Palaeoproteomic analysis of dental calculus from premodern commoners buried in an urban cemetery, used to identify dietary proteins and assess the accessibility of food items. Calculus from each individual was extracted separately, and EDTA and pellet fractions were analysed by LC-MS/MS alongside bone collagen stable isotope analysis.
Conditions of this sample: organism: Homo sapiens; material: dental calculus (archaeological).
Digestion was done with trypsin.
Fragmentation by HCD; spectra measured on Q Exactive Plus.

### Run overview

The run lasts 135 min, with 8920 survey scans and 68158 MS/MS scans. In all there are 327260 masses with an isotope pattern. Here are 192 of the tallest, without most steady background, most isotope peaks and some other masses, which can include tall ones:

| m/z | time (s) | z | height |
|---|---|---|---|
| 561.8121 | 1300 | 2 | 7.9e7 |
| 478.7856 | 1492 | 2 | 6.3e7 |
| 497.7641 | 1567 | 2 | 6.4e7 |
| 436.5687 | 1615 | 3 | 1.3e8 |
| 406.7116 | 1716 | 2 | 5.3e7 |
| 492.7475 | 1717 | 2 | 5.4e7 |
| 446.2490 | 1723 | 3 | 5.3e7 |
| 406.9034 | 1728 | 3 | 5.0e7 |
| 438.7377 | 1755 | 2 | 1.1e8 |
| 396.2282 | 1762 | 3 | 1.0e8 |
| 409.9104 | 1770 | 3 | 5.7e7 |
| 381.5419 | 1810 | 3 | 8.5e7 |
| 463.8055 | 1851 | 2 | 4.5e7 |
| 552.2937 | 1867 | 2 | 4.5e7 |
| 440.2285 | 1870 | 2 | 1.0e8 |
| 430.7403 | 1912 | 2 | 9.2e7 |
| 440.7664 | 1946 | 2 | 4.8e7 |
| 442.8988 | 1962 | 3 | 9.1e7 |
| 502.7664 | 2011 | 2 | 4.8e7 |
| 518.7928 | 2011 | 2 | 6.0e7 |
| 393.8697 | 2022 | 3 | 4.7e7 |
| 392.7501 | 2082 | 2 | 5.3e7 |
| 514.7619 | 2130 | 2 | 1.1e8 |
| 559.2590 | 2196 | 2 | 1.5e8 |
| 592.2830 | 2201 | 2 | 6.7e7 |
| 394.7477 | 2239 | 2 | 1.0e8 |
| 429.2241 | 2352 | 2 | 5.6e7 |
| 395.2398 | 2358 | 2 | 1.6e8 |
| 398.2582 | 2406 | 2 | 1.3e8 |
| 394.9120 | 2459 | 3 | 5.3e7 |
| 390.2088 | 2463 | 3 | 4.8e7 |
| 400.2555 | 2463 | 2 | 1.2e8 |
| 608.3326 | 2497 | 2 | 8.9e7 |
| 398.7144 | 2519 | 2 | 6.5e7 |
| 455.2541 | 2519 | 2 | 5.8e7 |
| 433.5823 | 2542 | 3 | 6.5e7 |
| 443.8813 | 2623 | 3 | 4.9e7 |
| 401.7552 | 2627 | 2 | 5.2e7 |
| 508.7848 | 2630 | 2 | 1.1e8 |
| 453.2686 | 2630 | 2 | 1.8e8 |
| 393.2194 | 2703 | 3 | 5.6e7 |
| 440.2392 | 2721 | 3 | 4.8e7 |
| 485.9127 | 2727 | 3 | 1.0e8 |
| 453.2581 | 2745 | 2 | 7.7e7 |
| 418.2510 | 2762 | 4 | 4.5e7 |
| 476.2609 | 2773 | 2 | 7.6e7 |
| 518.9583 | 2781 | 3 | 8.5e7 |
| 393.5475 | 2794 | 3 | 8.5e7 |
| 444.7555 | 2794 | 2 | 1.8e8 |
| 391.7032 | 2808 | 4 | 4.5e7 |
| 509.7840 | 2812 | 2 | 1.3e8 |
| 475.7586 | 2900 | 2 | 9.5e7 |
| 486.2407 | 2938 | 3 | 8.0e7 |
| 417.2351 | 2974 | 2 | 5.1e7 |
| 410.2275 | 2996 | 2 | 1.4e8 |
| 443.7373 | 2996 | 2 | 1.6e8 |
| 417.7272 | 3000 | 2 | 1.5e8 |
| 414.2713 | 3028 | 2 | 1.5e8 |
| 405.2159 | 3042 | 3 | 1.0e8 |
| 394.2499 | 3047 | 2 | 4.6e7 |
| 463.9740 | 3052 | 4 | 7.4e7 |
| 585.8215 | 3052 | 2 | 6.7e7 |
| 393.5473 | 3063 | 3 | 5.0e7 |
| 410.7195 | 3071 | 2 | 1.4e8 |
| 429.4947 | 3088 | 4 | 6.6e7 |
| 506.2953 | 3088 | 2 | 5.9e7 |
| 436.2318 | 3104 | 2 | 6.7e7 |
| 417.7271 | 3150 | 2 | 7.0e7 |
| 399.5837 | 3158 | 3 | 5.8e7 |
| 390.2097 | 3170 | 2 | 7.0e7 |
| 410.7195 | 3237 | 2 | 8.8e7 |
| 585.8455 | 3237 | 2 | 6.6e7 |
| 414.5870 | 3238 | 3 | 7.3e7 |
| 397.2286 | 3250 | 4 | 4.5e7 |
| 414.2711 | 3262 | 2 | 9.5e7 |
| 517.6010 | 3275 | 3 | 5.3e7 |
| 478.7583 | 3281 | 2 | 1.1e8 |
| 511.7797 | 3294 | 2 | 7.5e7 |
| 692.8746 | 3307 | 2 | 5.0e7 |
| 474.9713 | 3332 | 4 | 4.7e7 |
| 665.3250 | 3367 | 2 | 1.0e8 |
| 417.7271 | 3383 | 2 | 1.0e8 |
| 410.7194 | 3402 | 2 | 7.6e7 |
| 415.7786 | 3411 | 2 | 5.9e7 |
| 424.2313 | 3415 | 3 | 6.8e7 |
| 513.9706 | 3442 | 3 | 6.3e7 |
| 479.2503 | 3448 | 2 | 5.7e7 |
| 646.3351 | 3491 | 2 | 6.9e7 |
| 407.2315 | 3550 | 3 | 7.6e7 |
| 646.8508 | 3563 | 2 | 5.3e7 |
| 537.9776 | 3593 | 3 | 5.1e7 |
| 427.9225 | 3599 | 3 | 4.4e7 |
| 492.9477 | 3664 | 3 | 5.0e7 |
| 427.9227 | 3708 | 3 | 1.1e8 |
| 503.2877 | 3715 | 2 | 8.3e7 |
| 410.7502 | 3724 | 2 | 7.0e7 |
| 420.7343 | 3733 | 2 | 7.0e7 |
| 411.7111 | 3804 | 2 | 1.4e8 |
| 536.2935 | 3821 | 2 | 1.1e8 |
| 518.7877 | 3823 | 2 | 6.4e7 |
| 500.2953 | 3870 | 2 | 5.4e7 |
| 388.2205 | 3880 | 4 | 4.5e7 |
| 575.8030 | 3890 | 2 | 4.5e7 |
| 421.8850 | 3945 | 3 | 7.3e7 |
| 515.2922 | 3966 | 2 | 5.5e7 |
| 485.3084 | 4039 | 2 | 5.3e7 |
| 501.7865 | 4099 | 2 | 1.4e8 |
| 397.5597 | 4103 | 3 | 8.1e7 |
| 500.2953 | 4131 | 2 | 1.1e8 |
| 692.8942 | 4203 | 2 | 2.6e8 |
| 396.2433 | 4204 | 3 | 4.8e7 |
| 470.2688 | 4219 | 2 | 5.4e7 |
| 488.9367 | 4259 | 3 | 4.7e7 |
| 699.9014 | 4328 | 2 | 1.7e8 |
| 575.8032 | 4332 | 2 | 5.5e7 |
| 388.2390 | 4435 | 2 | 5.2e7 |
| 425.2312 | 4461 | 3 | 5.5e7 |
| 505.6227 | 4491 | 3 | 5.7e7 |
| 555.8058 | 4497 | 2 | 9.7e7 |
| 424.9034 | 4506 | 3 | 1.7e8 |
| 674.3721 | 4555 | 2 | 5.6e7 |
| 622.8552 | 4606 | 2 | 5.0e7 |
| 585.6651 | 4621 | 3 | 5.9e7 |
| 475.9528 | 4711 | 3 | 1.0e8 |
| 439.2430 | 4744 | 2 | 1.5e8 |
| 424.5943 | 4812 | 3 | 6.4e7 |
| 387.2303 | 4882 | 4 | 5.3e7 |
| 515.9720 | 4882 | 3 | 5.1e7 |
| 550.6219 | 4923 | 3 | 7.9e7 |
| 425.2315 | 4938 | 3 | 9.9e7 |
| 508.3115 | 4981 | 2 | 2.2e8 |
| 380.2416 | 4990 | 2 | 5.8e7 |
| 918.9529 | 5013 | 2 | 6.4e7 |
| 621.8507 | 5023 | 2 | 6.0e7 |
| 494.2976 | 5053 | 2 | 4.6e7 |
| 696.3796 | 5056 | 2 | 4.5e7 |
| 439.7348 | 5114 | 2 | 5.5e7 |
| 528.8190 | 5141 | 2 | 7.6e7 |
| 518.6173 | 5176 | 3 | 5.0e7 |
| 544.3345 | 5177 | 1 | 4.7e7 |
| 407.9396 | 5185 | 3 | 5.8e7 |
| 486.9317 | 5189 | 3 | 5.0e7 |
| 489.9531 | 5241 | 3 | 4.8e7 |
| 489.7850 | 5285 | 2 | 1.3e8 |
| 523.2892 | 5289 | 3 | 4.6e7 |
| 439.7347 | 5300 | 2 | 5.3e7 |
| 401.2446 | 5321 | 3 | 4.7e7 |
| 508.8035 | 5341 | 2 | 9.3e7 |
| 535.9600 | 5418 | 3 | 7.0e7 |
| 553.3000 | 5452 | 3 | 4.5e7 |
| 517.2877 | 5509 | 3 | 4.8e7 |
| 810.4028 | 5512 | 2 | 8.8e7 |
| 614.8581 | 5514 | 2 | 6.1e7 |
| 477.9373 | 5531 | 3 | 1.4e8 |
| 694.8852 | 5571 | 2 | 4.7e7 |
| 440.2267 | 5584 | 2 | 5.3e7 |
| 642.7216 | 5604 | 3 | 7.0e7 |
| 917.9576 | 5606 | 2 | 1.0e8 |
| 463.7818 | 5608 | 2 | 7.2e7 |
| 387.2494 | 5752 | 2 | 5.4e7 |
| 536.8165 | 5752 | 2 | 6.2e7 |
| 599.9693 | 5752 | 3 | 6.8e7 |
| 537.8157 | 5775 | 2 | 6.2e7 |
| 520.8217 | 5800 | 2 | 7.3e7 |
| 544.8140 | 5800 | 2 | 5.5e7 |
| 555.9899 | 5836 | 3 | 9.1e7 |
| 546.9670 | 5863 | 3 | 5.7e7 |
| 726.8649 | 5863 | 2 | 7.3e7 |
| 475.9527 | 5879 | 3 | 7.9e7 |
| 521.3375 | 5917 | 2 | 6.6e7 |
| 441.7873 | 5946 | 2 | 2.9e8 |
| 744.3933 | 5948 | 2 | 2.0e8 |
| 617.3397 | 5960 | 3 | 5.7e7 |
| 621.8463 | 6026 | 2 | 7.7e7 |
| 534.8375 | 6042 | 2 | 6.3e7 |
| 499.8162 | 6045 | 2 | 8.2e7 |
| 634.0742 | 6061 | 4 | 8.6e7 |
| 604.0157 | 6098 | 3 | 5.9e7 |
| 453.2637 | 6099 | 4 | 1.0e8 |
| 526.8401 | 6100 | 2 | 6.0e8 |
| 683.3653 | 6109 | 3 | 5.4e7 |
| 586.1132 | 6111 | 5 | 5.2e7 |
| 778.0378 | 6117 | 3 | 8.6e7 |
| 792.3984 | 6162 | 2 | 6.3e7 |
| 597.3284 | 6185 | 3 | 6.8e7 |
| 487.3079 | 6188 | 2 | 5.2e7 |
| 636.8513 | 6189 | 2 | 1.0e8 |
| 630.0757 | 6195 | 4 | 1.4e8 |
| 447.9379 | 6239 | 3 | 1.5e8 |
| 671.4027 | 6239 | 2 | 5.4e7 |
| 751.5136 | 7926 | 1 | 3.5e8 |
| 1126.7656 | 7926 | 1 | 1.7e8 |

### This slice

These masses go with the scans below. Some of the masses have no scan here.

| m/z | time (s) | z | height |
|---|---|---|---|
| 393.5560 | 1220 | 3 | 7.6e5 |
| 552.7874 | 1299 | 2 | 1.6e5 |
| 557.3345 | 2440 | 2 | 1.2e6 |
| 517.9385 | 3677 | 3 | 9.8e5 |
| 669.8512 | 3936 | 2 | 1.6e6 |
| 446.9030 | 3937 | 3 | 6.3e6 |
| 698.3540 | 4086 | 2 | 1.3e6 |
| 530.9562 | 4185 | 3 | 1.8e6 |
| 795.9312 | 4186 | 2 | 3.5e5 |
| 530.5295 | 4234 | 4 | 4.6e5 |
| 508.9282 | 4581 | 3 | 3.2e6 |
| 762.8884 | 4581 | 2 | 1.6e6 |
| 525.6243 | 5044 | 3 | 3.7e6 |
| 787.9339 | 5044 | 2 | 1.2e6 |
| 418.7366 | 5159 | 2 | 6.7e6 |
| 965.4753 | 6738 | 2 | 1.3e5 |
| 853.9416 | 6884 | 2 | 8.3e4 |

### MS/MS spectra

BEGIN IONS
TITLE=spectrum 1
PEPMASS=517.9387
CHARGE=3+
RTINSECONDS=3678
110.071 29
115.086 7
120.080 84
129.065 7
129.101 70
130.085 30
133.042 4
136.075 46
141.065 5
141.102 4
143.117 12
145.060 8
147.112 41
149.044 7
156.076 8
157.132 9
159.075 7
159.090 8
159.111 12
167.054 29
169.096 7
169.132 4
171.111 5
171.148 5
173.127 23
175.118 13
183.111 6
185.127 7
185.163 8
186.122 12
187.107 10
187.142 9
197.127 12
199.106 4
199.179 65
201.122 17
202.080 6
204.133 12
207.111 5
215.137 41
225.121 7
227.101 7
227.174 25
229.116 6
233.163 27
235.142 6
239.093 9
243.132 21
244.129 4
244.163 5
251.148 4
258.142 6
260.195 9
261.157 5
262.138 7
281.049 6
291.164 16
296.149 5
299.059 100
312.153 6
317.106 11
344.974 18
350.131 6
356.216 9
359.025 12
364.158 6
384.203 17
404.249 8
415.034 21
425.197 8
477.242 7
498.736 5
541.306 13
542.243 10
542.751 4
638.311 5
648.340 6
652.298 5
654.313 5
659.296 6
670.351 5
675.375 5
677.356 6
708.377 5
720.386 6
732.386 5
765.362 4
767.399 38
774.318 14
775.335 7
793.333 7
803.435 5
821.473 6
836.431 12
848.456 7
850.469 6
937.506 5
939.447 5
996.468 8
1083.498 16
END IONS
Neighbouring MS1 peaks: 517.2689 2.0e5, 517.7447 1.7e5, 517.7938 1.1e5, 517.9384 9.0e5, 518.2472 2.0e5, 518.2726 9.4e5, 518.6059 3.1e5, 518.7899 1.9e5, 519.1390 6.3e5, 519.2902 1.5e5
Top hit: IIELSGGDPEHISGK - high
Interpreted peaks: 110.071 is H immonium, 129.101 is y1-18, 130.085 is y1-17, 147.112 is y1, 186.122 is y2-18, 187.107 is y2-17, 199.179 is a2, 202.080 is int. SGG, 204.133 is y2, 227.174 is b2, 258.142 is int. LSG, 291.164 is y3, 317.106 is int. SGGD, 356.216 is b3, 364.158 is int. PEH, 384.203 is y7^2, 404.249 is y4, 477.242 is int. PEHI, 498.736 is y10^2, 541.306 is y5, 654.313 is y13-18^2, 670.351 is y6, 767.399 is y7, 939.447 is y9, 996.468 is y10, 1083.498 is y11

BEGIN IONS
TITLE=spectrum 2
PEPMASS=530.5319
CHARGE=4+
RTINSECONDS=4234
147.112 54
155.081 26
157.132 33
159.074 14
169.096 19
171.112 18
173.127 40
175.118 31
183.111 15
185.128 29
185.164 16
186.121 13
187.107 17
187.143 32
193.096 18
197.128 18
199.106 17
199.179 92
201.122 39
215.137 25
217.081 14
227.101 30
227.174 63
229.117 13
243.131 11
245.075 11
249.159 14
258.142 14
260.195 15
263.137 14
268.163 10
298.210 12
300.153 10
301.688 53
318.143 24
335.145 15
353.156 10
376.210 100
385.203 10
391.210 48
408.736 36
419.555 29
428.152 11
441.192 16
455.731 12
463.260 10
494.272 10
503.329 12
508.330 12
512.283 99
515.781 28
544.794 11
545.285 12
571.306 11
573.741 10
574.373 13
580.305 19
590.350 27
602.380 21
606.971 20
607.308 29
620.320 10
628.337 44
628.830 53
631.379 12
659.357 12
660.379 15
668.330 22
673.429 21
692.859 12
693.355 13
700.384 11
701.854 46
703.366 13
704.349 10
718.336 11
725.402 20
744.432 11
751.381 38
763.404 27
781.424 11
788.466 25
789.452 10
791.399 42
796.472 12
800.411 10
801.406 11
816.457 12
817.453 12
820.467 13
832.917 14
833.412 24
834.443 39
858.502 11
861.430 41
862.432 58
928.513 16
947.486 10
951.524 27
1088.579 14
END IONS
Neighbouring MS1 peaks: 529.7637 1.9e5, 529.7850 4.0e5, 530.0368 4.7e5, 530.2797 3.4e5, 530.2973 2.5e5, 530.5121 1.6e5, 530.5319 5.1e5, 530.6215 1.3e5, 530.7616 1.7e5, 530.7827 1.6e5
Top hit: LLAPGYVGQEHYDVATRVK at M+3 - fairly high; alternatively ARTELGYAPEVDVDTGLRR at M+1 - very low
Another sequence also explains some of the peaks.
Interpreted peaks under the best match: 147.112 is y1, 199.179 is a2, 227.174 is b2, 298.210 is b3, 318.143 is int. PGY, 503.329 is y4, 544.794 is y9^2, 574.373 is y5, 606.971 is y16^3, 607.308 is y16^3 isotope, 673.429 is y6, 692.859 is y12-18^2, 701.854 is y12^2, 751.381 is y13^2, 788.466 is y7, 832.917 is y14^2, 833.412 is y14^2 isotope, 861.430 is y15^2, 951.524 is y8, 1088.579 is y9

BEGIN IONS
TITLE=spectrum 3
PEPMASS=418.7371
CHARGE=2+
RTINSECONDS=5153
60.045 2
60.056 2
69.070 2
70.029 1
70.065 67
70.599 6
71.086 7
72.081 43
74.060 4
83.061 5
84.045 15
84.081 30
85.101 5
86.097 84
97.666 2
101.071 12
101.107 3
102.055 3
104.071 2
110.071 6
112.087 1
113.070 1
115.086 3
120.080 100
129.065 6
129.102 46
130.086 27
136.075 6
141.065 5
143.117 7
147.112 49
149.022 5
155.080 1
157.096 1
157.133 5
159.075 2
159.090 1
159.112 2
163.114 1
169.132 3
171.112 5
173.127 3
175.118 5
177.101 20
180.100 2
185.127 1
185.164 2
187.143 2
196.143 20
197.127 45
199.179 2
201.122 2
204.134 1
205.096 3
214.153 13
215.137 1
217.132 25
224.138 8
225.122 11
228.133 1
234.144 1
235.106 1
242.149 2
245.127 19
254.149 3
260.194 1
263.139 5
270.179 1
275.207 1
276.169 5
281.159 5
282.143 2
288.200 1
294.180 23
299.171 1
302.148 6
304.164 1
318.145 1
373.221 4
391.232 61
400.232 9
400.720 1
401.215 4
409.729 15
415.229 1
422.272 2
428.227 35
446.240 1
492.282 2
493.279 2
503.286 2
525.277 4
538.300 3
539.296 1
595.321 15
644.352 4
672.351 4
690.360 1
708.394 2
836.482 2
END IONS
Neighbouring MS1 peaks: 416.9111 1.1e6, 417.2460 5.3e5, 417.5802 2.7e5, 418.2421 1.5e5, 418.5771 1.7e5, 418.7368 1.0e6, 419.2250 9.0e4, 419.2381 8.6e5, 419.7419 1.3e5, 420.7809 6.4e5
Top hit: QLGFPFK - high
Interpreted peaks: 70.065 is P immonium, 84.045 is Q-17 immonium, 84.081 is K-17 immonium, 86.097 is L/I immonium, 101.071 is a1, 101.107 is K immonium, 120.080 is F immonium, 129.102 is y1-18, 130.086 is y1-17, 143.117 is int. LG-28, 147.112 is y1, 171.112 is int. LG, 177.101 is int. GF-28, 205.096 is int. GF, 214.153 is a2, 217.132 is int. FP-28, 224.138 is b2-18, 225.122 is b2-17, 242.149 is b2, 245.127 is int. FP, 276.169 is y2-18, 281.159 is b3-18, 282.143 is b3-17, 294.180 is y2, 299.171 is b3, 302.148 is int. GFP, 373.221 is y3-18, 391.232 is y3, 409.729 is parent-18^2, 415.229 is int. LGFP, 428.227 is b4-18, 446.240 is b4, 525.277 is b5-18, 538.300 is y4, 595.321 is y5, 672.351 is b6-18, 690.360 is b6

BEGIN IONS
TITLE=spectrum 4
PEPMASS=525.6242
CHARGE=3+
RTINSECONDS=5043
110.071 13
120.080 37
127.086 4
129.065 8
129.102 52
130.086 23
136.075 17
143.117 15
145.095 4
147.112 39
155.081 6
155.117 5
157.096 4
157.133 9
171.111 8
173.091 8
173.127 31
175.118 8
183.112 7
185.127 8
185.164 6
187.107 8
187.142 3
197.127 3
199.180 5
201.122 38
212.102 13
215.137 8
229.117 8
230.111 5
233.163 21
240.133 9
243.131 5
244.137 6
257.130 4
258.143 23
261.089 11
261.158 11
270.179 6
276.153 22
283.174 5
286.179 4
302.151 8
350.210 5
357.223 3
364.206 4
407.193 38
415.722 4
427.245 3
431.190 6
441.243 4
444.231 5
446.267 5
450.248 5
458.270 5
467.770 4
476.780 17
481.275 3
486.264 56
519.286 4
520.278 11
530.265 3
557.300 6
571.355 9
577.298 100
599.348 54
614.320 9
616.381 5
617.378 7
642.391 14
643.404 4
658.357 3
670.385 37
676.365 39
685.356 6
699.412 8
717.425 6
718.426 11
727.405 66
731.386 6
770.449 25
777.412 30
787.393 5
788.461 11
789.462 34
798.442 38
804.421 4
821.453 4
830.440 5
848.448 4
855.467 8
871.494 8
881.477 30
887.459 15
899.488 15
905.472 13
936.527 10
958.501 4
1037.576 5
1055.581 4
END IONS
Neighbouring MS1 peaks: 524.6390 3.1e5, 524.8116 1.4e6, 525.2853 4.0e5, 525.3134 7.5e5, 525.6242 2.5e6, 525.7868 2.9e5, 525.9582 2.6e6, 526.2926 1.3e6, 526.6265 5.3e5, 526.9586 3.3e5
Top hit: SRLELAGATVGIMEK - high
Interpreted peaks: 129.065 is int. AG, 129.102 is y1-18, 130.086 is y1-17, 143.117 is int. GI-28, 145.095 is int. AT-28, 147.112 is y1, 155.081 is int. AT-18, 157.096 is int. VG, 157.133 is int. LA-28, 171.111 is int. GI, 173.091 is int. AT, 173.127 is int. TV-28, 183.112 is int. TV-18, 185.127 is int. LA, 201.122 is int. TV, 212.102 is int. GAT-18, 215.137 is int. LE-28, 230.111 is int. GAT, 243.131 is int. LE, 244.137 is b2, 258.143 is y2-18, 261.089 is int. ME, 270.179 is int. VGI, 276.153 is y2, 302.151 is int. GIM, 357.223 is b3, 364.206 is b7^2, 407.193 is y3, 415.722 is y8-18^2, 431.190 is int. GIME, 441.243 is b9-18^2, 444.231 is y9-18^2, 450.248 is b9^2, 458.270 is a4, 486.264 is b4, 519.286 is b11-18^2, 520.278 is y4, 571.355 is a5, 577.298 is y5, 599.348 is b5, 642.391 is a6, 658.357 is y6-18, 670.385 is b6, 676.365 is y6, 699.412 is a7, 727.405 is b7, 770.449 is a8, 777.412 is y7, 798.442 is b8, 830.440 is y8-18, 848.448 is y8, 871.494 is a9, 881.477 is b9-18, 887.459 is y9-18, 899.488 is b9, 905.472 is y9, 958.501 is y10-18, 1037.576 is b11-18, 1055.581 is b11

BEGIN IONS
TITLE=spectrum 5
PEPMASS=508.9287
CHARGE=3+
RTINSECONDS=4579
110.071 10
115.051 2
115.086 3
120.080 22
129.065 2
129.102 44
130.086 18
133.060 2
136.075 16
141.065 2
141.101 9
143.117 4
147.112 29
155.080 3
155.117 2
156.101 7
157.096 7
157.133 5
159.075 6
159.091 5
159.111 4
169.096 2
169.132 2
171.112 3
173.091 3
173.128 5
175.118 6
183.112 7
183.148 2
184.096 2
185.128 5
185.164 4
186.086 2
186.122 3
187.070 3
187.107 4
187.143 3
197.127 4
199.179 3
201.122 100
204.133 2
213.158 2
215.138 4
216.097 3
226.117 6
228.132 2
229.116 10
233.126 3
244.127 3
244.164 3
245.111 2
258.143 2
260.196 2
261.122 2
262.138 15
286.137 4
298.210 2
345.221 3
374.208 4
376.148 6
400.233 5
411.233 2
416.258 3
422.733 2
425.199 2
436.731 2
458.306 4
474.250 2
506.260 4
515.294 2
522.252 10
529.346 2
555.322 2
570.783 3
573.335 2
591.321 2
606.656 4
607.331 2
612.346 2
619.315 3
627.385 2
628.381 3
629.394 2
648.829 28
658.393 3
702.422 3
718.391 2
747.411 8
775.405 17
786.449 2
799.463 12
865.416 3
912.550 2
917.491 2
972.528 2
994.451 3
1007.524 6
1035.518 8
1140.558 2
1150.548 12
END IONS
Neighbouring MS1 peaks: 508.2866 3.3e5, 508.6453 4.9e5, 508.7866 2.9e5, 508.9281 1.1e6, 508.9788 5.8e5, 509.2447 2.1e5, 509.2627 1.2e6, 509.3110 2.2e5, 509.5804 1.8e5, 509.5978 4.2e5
Top hit: DIGVELRGYPYDK - high
Interpreted peaks: 129.102 is y1-18, 130.086 is y1-17, 136.075 is Y immonium, 147.112 is y1, 201.122 is a2, 229.116 is b2, 244.127 is y2-18, 245.111 is y2-17, 258.143 is a3, 262.138 is y2, 286.137 is b3, 376.148 is int. PYD, 425.199 is y3, 506.260 is y8^2, 522.252 is y4, 570.783 is y9^2, 648.829 is y11^2, 1140.558 is y9

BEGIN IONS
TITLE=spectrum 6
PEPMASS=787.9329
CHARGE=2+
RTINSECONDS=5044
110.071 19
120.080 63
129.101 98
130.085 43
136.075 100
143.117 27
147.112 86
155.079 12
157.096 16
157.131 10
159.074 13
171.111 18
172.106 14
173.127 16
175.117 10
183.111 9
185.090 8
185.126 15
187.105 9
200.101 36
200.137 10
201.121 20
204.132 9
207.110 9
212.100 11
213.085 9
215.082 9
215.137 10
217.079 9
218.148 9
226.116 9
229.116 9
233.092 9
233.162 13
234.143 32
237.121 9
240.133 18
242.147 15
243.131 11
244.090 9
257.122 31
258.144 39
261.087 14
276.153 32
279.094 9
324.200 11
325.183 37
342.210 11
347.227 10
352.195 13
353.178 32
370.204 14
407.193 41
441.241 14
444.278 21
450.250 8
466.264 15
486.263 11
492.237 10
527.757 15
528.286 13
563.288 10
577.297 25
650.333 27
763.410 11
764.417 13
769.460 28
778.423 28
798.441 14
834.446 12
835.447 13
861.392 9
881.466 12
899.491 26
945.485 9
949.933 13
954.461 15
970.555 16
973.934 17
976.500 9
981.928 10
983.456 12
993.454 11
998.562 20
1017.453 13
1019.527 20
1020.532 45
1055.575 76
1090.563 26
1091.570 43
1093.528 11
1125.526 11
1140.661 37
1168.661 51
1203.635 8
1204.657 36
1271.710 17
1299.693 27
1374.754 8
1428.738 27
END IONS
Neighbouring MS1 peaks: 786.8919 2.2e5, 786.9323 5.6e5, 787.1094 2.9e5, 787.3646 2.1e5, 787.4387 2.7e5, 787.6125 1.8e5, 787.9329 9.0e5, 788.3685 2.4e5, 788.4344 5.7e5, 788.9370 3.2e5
The same neutral mass as scan 4, in a different charge state and at about the same time. The peaks in common include scan 4's b8, b9, b9^2, b11, y1, y2, y3 and y5.
Top hit: SRLELAGATVGIMEK - high
Interpreted peaks: 129.101 is y1-18, 130.085 is y1-17, 147.112 is y1, 200.101 is int. AGA, 242.147 is int. LAG, 258.144 is y2-18, 276.153 is y2, 407.193 is y3, 441.241 is b9-18^2, 450.250 is b9^2, 486.263 is b4, 528.286 is b11^2, 577.297 is y5, 798.441 is b8, 899.491 is b9, 970.555 is a10, 976.500 is y10, 998.562 is b10, 1055.575 is b11, 1140.661 is a12, 1168.661 is b12, 1271.710 is a13, 1299.693 is b13, 1428.738 is b14

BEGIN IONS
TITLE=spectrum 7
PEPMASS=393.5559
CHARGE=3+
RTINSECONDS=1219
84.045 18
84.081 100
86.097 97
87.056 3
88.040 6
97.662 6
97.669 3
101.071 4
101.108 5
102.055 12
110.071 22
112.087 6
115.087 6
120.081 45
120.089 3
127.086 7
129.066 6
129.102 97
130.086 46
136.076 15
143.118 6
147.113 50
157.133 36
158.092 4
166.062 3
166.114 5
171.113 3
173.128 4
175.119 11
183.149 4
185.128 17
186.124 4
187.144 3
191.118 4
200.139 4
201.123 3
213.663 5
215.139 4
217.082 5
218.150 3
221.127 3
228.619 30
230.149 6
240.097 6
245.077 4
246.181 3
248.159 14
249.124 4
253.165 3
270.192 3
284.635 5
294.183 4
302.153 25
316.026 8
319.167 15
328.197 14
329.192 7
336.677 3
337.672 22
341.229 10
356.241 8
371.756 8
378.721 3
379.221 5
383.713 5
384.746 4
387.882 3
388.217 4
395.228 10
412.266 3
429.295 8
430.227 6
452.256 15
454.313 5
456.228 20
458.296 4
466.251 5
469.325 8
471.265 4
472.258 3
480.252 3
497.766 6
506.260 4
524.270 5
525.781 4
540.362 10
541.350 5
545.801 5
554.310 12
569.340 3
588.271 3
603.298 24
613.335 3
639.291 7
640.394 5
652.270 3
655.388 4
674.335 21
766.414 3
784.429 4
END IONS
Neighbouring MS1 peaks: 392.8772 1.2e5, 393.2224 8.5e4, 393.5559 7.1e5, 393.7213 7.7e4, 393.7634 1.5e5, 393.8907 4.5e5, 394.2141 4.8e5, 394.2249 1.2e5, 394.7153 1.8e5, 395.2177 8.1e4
Top hit: ALRAKDEFTK - high
Interpreted peaks: 84.045 is E-18 immonium, 84.081 is K-17 immonium, 86.097 is L/I immonium, 88.040 is D immonium, 101.108 is K immonium, 102.055 is E immonium, 112.087 is R-17 immonium, 120.081 is F immonium, 129.102 is y1-18, 130.086 is y1-17, 147.113 is y1, 157.133 is a2, 185.128 is b2, 230.149 is y2-18, 248.159 is y2, 328.197 is b6^2, 341.229 is b3, 356.241 is int. RAK, 383.713 is b7-18^2, 387.882 is parent-17^3, 395.228 is y3, 412.266 is b4, 466.251 is b8^2, 469.325 is int. LRAK, 471.265 is int. RAKD, 497.766 is y8^2, 506.260 is y4-18, 524.270 is y4, 540.362 is b5, 545.801 is y9-17^2, 554.310 is y9^2, 639.291 is y5, 655.388 is b6, 766.414 is b7-18, 784.429 is b7

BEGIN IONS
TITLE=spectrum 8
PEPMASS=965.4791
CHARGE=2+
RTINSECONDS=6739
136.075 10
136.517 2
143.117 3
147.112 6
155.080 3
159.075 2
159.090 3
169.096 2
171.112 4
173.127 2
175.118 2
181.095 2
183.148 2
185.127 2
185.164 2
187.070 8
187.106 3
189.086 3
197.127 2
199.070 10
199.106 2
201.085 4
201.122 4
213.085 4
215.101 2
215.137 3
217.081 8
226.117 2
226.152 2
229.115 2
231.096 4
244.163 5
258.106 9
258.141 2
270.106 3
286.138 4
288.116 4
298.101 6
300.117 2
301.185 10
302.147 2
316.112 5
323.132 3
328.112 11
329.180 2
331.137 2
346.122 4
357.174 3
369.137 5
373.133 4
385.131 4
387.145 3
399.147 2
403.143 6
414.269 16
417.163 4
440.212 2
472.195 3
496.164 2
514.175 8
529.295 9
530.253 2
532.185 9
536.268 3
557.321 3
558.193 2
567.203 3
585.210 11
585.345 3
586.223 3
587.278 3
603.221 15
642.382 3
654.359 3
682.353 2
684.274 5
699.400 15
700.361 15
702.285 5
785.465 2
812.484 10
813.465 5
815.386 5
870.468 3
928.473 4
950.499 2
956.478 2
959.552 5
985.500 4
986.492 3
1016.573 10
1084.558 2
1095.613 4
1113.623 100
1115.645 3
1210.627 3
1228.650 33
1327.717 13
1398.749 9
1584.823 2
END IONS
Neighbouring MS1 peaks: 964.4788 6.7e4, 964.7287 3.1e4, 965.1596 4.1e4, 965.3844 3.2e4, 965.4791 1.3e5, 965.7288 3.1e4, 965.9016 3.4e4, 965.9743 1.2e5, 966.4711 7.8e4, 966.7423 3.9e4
Top hit: DTEGEAVDPGFLGLDIGPK - high
Interpreted peaks: 143.117 is int. AV-28, 147.112 is y1, 155.080 is int. PG, 159.075 is int. EG-28, 171.112 is int. AV, 187.070 is int. EG, 187.106 is int. VD-28, 189.086 is a2, 199.070 is b2-18, 201.085 is int. EA, 201.122 is int. LD-28, 213.085 is int. DP, 215.101 is int. VD, 217.081 is b2, 226.152 is y2-18, 229.115 is int. LD, 231.096 is int. TE, 244.163 is y2, 258.106 is int. GEA, 270.106 is int. DPG, 286.138 is int. AVD, 288.116 is int. TEG, 298.101 is int. EGE-18, 301.185 is y3, 302.147 is int. PGF, 316.112 is int. EGE, 328.112 is b3-18, 346.122 is b3, 357.174 is int. GEAV, 385.131 is b4-18, 403.143 is b4, 414.269 is y4, 417.163 is int. TEGE, 514.175 is b5-18, 529.295 is y5, 532.185 is b5, 557.321 is y11^2, 585.210 is b6-18, 603.221 is b6, 642.382 is y6, 684.274 is b7-18, 699.400 is y7, 702.285 is b7, 812.484 is y8, 959.552 is y9, 1016.573 is y10, 1095.613 is y11-18, 1113.623 is y11, 1228.650 is y12, 1327.717 is y13, 1398.749 is y14, 1584.823 is y16

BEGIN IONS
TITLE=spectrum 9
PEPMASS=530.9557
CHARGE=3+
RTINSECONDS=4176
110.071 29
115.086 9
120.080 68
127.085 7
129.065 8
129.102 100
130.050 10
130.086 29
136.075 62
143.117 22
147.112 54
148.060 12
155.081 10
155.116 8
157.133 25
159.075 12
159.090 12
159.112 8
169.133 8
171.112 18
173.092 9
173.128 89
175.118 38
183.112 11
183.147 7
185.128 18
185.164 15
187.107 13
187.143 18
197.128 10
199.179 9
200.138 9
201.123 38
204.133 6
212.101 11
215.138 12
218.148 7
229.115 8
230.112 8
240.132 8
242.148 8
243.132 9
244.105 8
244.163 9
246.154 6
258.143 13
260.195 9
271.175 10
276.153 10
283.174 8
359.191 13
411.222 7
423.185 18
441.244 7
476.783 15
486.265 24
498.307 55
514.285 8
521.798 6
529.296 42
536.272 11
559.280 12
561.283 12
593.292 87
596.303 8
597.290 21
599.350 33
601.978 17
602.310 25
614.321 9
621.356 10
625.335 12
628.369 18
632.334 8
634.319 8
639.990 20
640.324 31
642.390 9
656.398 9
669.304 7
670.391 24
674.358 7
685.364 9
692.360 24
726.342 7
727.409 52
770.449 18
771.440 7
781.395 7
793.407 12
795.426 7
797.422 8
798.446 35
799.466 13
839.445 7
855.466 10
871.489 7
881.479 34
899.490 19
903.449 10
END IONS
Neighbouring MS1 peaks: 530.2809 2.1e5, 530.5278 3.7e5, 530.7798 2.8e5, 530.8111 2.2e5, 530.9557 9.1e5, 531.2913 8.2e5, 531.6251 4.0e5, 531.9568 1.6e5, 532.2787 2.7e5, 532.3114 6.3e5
Against scan 6, this peptide measures about 15.99 Da heavier. Shared peaks include scan 6's b4, b8, b9, y1 and y2. Shifted by that mass: scan 6's y3 to 423.185, y5 to 593.292.
Top hit: SRLELAGATVGIM[Oxidation]EK - high
Interpreted peaks: 129.102 is y1-18, 130.086 is y1-17, 147.112 is y1, 212.101 is y3^2, 230.112 is int. GAT, 242.148 is int. LAG, 258.143 is y2-18, 276.153 is y2, 359.191 is y3-64, 423.185 is y3, 441.244 is b9-18^2, 486.265 is b4, 529.296 is y5-64, 536.272 is y4, 593.292 is y5, 599.350 is b5, 642.390 is a6, 670.391 is b6, 674.358 is y13^2, 692.360 is y6, 727.409 is b7, 770.449 is a8, 793.407 is y7, 798.446 is b8, 881.479 is b9-18, 899.490 is b9, 903.449 is y9-18

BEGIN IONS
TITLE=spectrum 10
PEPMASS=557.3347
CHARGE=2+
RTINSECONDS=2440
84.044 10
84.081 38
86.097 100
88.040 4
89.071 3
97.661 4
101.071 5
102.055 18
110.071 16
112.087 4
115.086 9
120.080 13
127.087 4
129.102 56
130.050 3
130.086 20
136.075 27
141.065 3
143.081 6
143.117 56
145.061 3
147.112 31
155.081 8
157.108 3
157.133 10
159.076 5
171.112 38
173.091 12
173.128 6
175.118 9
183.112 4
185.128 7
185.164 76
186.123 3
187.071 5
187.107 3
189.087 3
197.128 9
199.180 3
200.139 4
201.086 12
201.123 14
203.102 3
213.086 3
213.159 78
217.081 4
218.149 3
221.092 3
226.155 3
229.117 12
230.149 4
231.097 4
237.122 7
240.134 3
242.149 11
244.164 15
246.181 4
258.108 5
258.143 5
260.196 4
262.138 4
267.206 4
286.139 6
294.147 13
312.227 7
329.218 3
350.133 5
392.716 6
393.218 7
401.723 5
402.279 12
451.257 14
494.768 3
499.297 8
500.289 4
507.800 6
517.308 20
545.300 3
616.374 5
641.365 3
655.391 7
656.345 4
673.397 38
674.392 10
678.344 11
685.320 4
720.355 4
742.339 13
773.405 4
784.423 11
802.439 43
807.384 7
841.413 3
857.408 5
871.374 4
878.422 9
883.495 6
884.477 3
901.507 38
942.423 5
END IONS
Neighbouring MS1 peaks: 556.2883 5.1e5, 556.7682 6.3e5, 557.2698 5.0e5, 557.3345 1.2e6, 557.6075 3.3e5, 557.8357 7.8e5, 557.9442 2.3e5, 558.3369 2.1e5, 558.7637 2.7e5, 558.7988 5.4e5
Top hit: VLVEGVN[Deamidated]RVK - high
Interpreted peaks: 84.044 is E-18 immonium, 84.081 is K-17 immonium, 86.097 is L/I immonium, 102.055 is E immonium, 112.087 is R-17 immonium, 129.102 is y1-18, 130.086 is y1-17, 147.112 is y1, 159.076 is int. EG-28, 185.164 is a2, 187.071 is int. EG, 201.123 is int. VE-28, 213.159 is b2, 229.117 is int. VE, 246.181 is y2, 286.139 is int. VEG, 312.227 is b3, 392.716 is y7-18^2, 401.723 is y7^2, 402.279 is y3, 451.257 is y8^2, 499.297 is y4-18, 507.800 is y9^2, 517.308 is y4, 616.374 is y5, 673.397 is y6, 784.423 is y7-18, 802.439 is y7, 883.495 is y8-18, 884.477 is y8-17, 901.507 is y8

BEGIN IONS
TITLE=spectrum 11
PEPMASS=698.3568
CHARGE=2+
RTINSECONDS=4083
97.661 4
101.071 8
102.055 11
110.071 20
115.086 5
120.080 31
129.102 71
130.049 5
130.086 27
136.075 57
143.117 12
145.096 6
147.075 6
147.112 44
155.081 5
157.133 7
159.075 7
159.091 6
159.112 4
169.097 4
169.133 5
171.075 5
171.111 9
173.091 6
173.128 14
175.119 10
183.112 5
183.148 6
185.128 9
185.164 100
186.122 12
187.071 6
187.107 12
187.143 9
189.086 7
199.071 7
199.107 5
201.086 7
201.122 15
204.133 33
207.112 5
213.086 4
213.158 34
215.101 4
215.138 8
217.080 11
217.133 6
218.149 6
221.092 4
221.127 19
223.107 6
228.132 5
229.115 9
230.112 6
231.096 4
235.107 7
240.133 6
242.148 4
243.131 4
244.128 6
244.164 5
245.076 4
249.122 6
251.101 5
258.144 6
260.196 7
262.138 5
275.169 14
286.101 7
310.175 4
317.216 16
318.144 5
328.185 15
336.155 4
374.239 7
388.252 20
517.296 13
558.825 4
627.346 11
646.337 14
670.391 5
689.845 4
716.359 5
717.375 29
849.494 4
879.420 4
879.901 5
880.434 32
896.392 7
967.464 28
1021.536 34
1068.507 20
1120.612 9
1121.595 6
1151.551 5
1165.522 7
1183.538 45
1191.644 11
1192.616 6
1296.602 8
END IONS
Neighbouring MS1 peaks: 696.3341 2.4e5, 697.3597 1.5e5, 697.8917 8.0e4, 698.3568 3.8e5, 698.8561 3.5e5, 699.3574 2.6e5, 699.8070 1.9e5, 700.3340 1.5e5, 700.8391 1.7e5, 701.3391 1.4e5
Top hit: VLN[Deamidated]TSYAEEAGLK - high
Interpreted peaks: 102.055 is E immonium, 129.102 is y1-18, 130.086 is y1-17, 136.075 is Y immonium, 143.117 is int. GL-28, 147.112 is y1, 171.075 is int. TS-18, 171.111 is int. GL, 173.091 is int. AE-28, 185.164 is a2, 189.086 is int. TS, 199.071 is int. N[Deamidated]T-18, 201.086 is int. AE, 201.122 is int. LN[Deamidated]-28, 207.112 is int. YA-28, 213.158 is b2, 217.080 is int. N[Deamidated]T, 223.107 is int. SY-28, 229.115 is int. LN[Deamidated], 235.107 is int. YA, 242.148 is int. AGL, 251.101 is int. SY, 260.196 is y2, 310.175 is b3-18, 317.216 is y3, 328.185 is b3, 388.252 is y4, 517.296 is y5, 646.337 is y6, 717.375 is y7, 880.434 is y8, 967.464 is y9, 1068.507 is y10, 1165.522 is y11-18, 1183.538 is y11

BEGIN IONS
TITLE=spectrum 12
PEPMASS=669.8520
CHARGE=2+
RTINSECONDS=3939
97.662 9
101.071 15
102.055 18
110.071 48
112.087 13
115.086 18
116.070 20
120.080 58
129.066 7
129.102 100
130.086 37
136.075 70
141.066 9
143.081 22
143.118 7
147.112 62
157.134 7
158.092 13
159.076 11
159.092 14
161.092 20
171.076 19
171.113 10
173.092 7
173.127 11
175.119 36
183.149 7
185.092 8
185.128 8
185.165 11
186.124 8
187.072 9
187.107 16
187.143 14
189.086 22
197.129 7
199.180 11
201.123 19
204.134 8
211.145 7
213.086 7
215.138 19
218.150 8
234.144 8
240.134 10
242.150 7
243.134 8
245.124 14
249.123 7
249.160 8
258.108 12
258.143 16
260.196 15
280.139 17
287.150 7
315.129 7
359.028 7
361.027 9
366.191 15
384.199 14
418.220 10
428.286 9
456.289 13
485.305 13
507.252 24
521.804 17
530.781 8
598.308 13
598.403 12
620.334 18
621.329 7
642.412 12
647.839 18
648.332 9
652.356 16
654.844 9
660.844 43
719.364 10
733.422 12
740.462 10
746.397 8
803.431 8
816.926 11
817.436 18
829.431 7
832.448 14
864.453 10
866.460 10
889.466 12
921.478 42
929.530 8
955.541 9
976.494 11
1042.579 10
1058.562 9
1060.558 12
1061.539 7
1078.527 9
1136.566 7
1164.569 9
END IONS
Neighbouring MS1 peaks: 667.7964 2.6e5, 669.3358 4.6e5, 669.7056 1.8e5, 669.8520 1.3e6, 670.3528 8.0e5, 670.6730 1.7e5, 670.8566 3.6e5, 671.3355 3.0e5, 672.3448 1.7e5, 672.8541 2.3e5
Top hit: GGFRGMLLGSTSR - high
Interpreted peaks: 112.087 is R-17 immonium, 120.080 is F immonium, 158.092 is y1-17, 175.119 is y1, 240.134 is int. LGS-18, 245.124 is y2-17, 258.143 is int. LGS, 418.220 is b4, 507.252 is y5, 530.781 is y10-17^2, 620.334 is y6, 660.844 is parent-18^2, 719.364 is b7, 733.422 is y7, 832.448 is b8, 864.453 is y8, 889.466 is b9, 921.478 is y9, 976.494 is b10, 1060.558 is y10-17, 1164.569 is b12

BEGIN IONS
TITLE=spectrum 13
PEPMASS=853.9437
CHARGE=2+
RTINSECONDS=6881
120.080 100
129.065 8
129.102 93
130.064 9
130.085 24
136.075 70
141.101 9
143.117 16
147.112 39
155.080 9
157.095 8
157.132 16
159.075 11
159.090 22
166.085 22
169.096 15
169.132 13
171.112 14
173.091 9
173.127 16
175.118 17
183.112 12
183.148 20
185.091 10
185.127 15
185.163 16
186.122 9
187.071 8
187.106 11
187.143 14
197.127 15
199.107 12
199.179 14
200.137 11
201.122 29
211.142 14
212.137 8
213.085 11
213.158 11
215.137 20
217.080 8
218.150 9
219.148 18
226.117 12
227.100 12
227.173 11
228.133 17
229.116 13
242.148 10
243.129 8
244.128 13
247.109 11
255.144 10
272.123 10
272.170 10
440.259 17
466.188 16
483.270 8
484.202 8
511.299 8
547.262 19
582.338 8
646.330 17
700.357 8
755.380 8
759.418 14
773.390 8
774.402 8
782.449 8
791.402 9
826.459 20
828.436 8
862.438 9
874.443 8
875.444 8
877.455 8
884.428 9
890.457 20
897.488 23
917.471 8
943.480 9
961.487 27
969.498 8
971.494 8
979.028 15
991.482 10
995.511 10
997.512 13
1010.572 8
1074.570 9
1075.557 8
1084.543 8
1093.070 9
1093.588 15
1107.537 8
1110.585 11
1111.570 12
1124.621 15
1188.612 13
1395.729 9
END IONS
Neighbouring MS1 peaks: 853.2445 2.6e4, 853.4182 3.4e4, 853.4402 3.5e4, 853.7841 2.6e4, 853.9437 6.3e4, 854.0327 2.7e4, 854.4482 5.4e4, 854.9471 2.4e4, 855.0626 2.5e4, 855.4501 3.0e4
Top hit: VFDGVNLAMLVGAM[Oxidation]PR at M+1 - high
Interpreted peaks: 120.080 is F immonium, 175.118 is y1, 219.148 is a2, 255.144 is y2-17, 272.170 is y2, 547.262 is y5, 646.330 is y6, 759.418 is y7, 826.459 is y8-64, 890.457 is y8, 897.488 is y9-64, 961.487 is y9, 1010.572 is y10-64, 1074.570 is y10, 1124.621 is y11-64, 1188.612 is y11, 1395.729 is y14-64

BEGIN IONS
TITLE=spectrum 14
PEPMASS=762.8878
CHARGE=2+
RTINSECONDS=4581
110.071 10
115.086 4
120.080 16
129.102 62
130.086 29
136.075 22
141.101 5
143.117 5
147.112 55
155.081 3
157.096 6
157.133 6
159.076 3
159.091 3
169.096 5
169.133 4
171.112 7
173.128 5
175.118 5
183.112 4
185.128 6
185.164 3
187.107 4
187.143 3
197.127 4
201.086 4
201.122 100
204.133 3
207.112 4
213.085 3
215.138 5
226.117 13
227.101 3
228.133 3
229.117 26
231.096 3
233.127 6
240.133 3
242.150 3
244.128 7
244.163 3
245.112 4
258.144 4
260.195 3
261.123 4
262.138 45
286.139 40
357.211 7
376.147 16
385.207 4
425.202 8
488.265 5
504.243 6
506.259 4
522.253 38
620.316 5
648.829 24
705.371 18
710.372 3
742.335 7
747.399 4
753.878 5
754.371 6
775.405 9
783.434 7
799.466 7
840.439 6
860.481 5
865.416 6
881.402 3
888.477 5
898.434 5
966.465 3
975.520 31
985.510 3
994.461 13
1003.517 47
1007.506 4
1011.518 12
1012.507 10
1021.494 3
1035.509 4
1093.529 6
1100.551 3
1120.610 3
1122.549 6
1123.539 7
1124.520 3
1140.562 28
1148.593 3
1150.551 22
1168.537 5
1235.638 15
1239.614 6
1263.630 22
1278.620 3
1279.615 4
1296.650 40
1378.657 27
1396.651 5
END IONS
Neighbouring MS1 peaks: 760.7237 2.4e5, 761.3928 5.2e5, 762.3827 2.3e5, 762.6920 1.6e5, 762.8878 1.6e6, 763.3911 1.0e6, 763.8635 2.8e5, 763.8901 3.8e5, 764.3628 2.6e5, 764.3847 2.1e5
Same neutral mass as scan 5, at another charge and at about the same time. Shared peaks include that scan's b3, y1, y2, y3, y4, y8^2, y9 and y11^2.
Top hit: DIGVELRGYPYDK - high
Interpreted peaks: 129.102 is y1-18, 130.086 is y1-17, 136.075 is Y immonium, 143.117 is int. IG-28, 147.112 is y1, 157.096 is int. GV, 171.112 is int. IG, 201.122 is a2, 229.117 is b2, 233.127 is int. YP-28, 244.128 is y2-18, 245.112 is y2-17, 258.144 is a3, 261.123 is int. YP, 262.138 is y2, 286.139 is b3, 357.211 is a4, 376.147 is int. PYD, 385.207 is b4, 425.202 is y3, 504.243 is y4-18, 506.259 is y8^2, 522.253 is y4, 620.316 is y10^2, 648.829 is y11^2, 705.371 is y12^2, 742.335 is y6, 753.878 is parent-18^2, 754.371 is parent-17^2, 783.434 is b7, 881.402 is y7-17, 898.434 is y7, 975.520 is a9, 985.510 is b9-18, 1003.517 is b9, 1011.518 is y8, 1122.549 is y9-18, 1123.539 is y9-17, 1140.562 is y9, 1235.638 is a11, 1263.630 is b11, 1279.615 is y11-17, 1296.650 is y11, 1378.657 is b12

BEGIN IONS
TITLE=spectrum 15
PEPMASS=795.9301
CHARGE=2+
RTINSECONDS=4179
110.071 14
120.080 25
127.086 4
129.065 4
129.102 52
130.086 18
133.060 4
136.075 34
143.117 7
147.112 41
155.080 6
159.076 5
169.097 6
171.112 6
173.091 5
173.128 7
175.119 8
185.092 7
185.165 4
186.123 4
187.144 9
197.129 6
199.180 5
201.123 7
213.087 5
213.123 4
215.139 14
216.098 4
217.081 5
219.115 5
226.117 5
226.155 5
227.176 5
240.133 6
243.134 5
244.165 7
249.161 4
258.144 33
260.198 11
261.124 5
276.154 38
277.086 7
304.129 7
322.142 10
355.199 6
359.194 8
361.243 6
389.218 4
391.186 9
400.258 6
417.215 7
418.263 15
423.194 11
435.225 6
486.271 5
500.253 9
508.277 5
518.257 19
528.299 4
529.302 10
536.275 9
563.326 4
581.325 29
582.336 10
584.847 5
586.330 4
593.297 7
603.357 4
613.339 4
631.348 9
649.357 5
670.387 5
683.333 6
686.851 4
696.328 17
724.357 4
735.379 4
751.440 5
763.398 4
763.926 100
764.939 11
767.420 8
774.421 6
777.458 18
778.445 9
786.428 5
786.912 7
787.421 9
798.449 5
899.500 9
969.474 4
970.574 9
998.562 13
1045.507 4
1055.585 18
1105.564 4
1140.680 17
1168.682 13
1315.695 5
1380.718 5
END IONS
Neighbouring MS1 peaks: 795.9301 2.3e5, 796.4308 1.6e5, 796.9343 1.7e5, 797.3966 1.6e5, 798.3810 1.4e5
Same neutral mass as scan 9, in a different charge state and at about the same time. Shared peaks include that scan's b6, b8, b9, y1, y2, y3, y4 and y5.
Top hit: SRLELAGATVGIM[Oxidation]EK - high
Interpreted peaks: 129.102 is y1-18, 130.086 is y1-17, 147.112 is y1, 258.144 is y2-18, 276.154 is y2, 355.199 is b7-18^2, 359.194 is y3-64, 417.215 is int. VGIM[Oxidation], 423.194 is y3, 486.271 is b4, 518.257 is y4-18, 528.299 is b11^2, 529.302 is y5-64, 536.275 is y4, 582.336 is b5-17, 584.847 is b12^2, 593.297 is y5, 649.357 is b13-18^2, 670.387 is b6, 763.926 is parent-64^2, 786.912 is parent-18^2, 787.421 is parent-17^2, 798.449 is b8, 899.500 is b9, 970.574 is a10, 998.562 is b10, 1055.585 is b11, 1140.680 is a12, 1168.682 is b12, 1315.695 is b13

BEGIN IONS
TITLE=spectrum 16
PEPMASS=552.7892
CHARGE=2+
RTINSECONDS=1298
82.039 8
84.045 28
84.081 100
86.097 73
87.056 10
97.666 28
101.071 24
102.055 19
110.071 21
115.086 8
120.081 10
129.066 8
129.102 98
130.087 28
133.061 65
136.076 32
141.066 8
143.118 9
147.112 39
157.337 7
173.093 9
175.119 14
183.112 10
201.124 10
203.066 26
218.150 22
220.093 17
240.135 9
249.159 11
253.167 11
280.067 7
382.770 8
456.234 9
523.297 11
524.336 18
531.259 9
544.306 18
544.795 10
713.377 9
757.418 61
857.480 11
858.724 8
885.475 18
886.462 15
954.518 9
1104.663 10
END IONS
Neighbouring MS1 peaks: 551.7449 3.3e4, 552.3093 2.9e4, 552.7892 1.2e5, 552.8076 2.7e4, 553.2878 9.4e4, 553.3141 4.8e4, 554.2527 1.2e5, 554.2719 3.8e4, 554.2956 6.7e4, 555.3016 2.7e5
Top hit: unassigned

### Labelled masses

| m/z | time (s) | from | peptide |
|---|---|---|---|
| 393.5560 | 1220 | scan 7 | ALRAKDEFTK |
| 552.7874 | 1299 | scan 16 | unknown |
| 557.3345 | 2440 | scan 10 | VLVEGVN[Deamidated]RVK |
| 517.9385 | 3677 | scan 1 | IIELSGGDPEHISGK |
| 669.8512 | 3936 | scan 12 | GGFRGMLLGSTSR |
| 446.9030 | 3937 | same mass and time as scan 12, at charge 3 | GGFRGMLLGSTSR |
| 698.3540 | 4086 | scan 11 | VLN[Deamidated]TSYAEEAGLK |
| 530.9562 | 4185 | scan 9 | SRLELAGATVGIM[Oxidation]EK |
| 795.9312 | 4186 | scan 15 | SRLELAGATVGIM[Oxidation]EK |
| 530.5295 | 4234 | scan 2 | LLAPGYVGQEHYDVATRVK at M+3 |
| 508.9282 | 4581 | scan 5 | DIGVELRGYPYDK |
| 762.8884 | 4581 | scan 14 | DIGVELRGYPYDK |
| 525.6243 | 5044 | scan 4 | SRLELAGATVGIMEK |
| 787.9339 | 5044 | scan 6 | SRLELAGATVGIMEK |
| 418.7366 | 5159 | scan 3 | QLGFPFK |
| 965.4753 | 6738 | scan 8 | DTEGEAVDPGFLGLDIGPK |
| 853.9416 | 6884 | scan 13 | VFDGVNLAMLVGAM[Oxidation]PR at M+1 |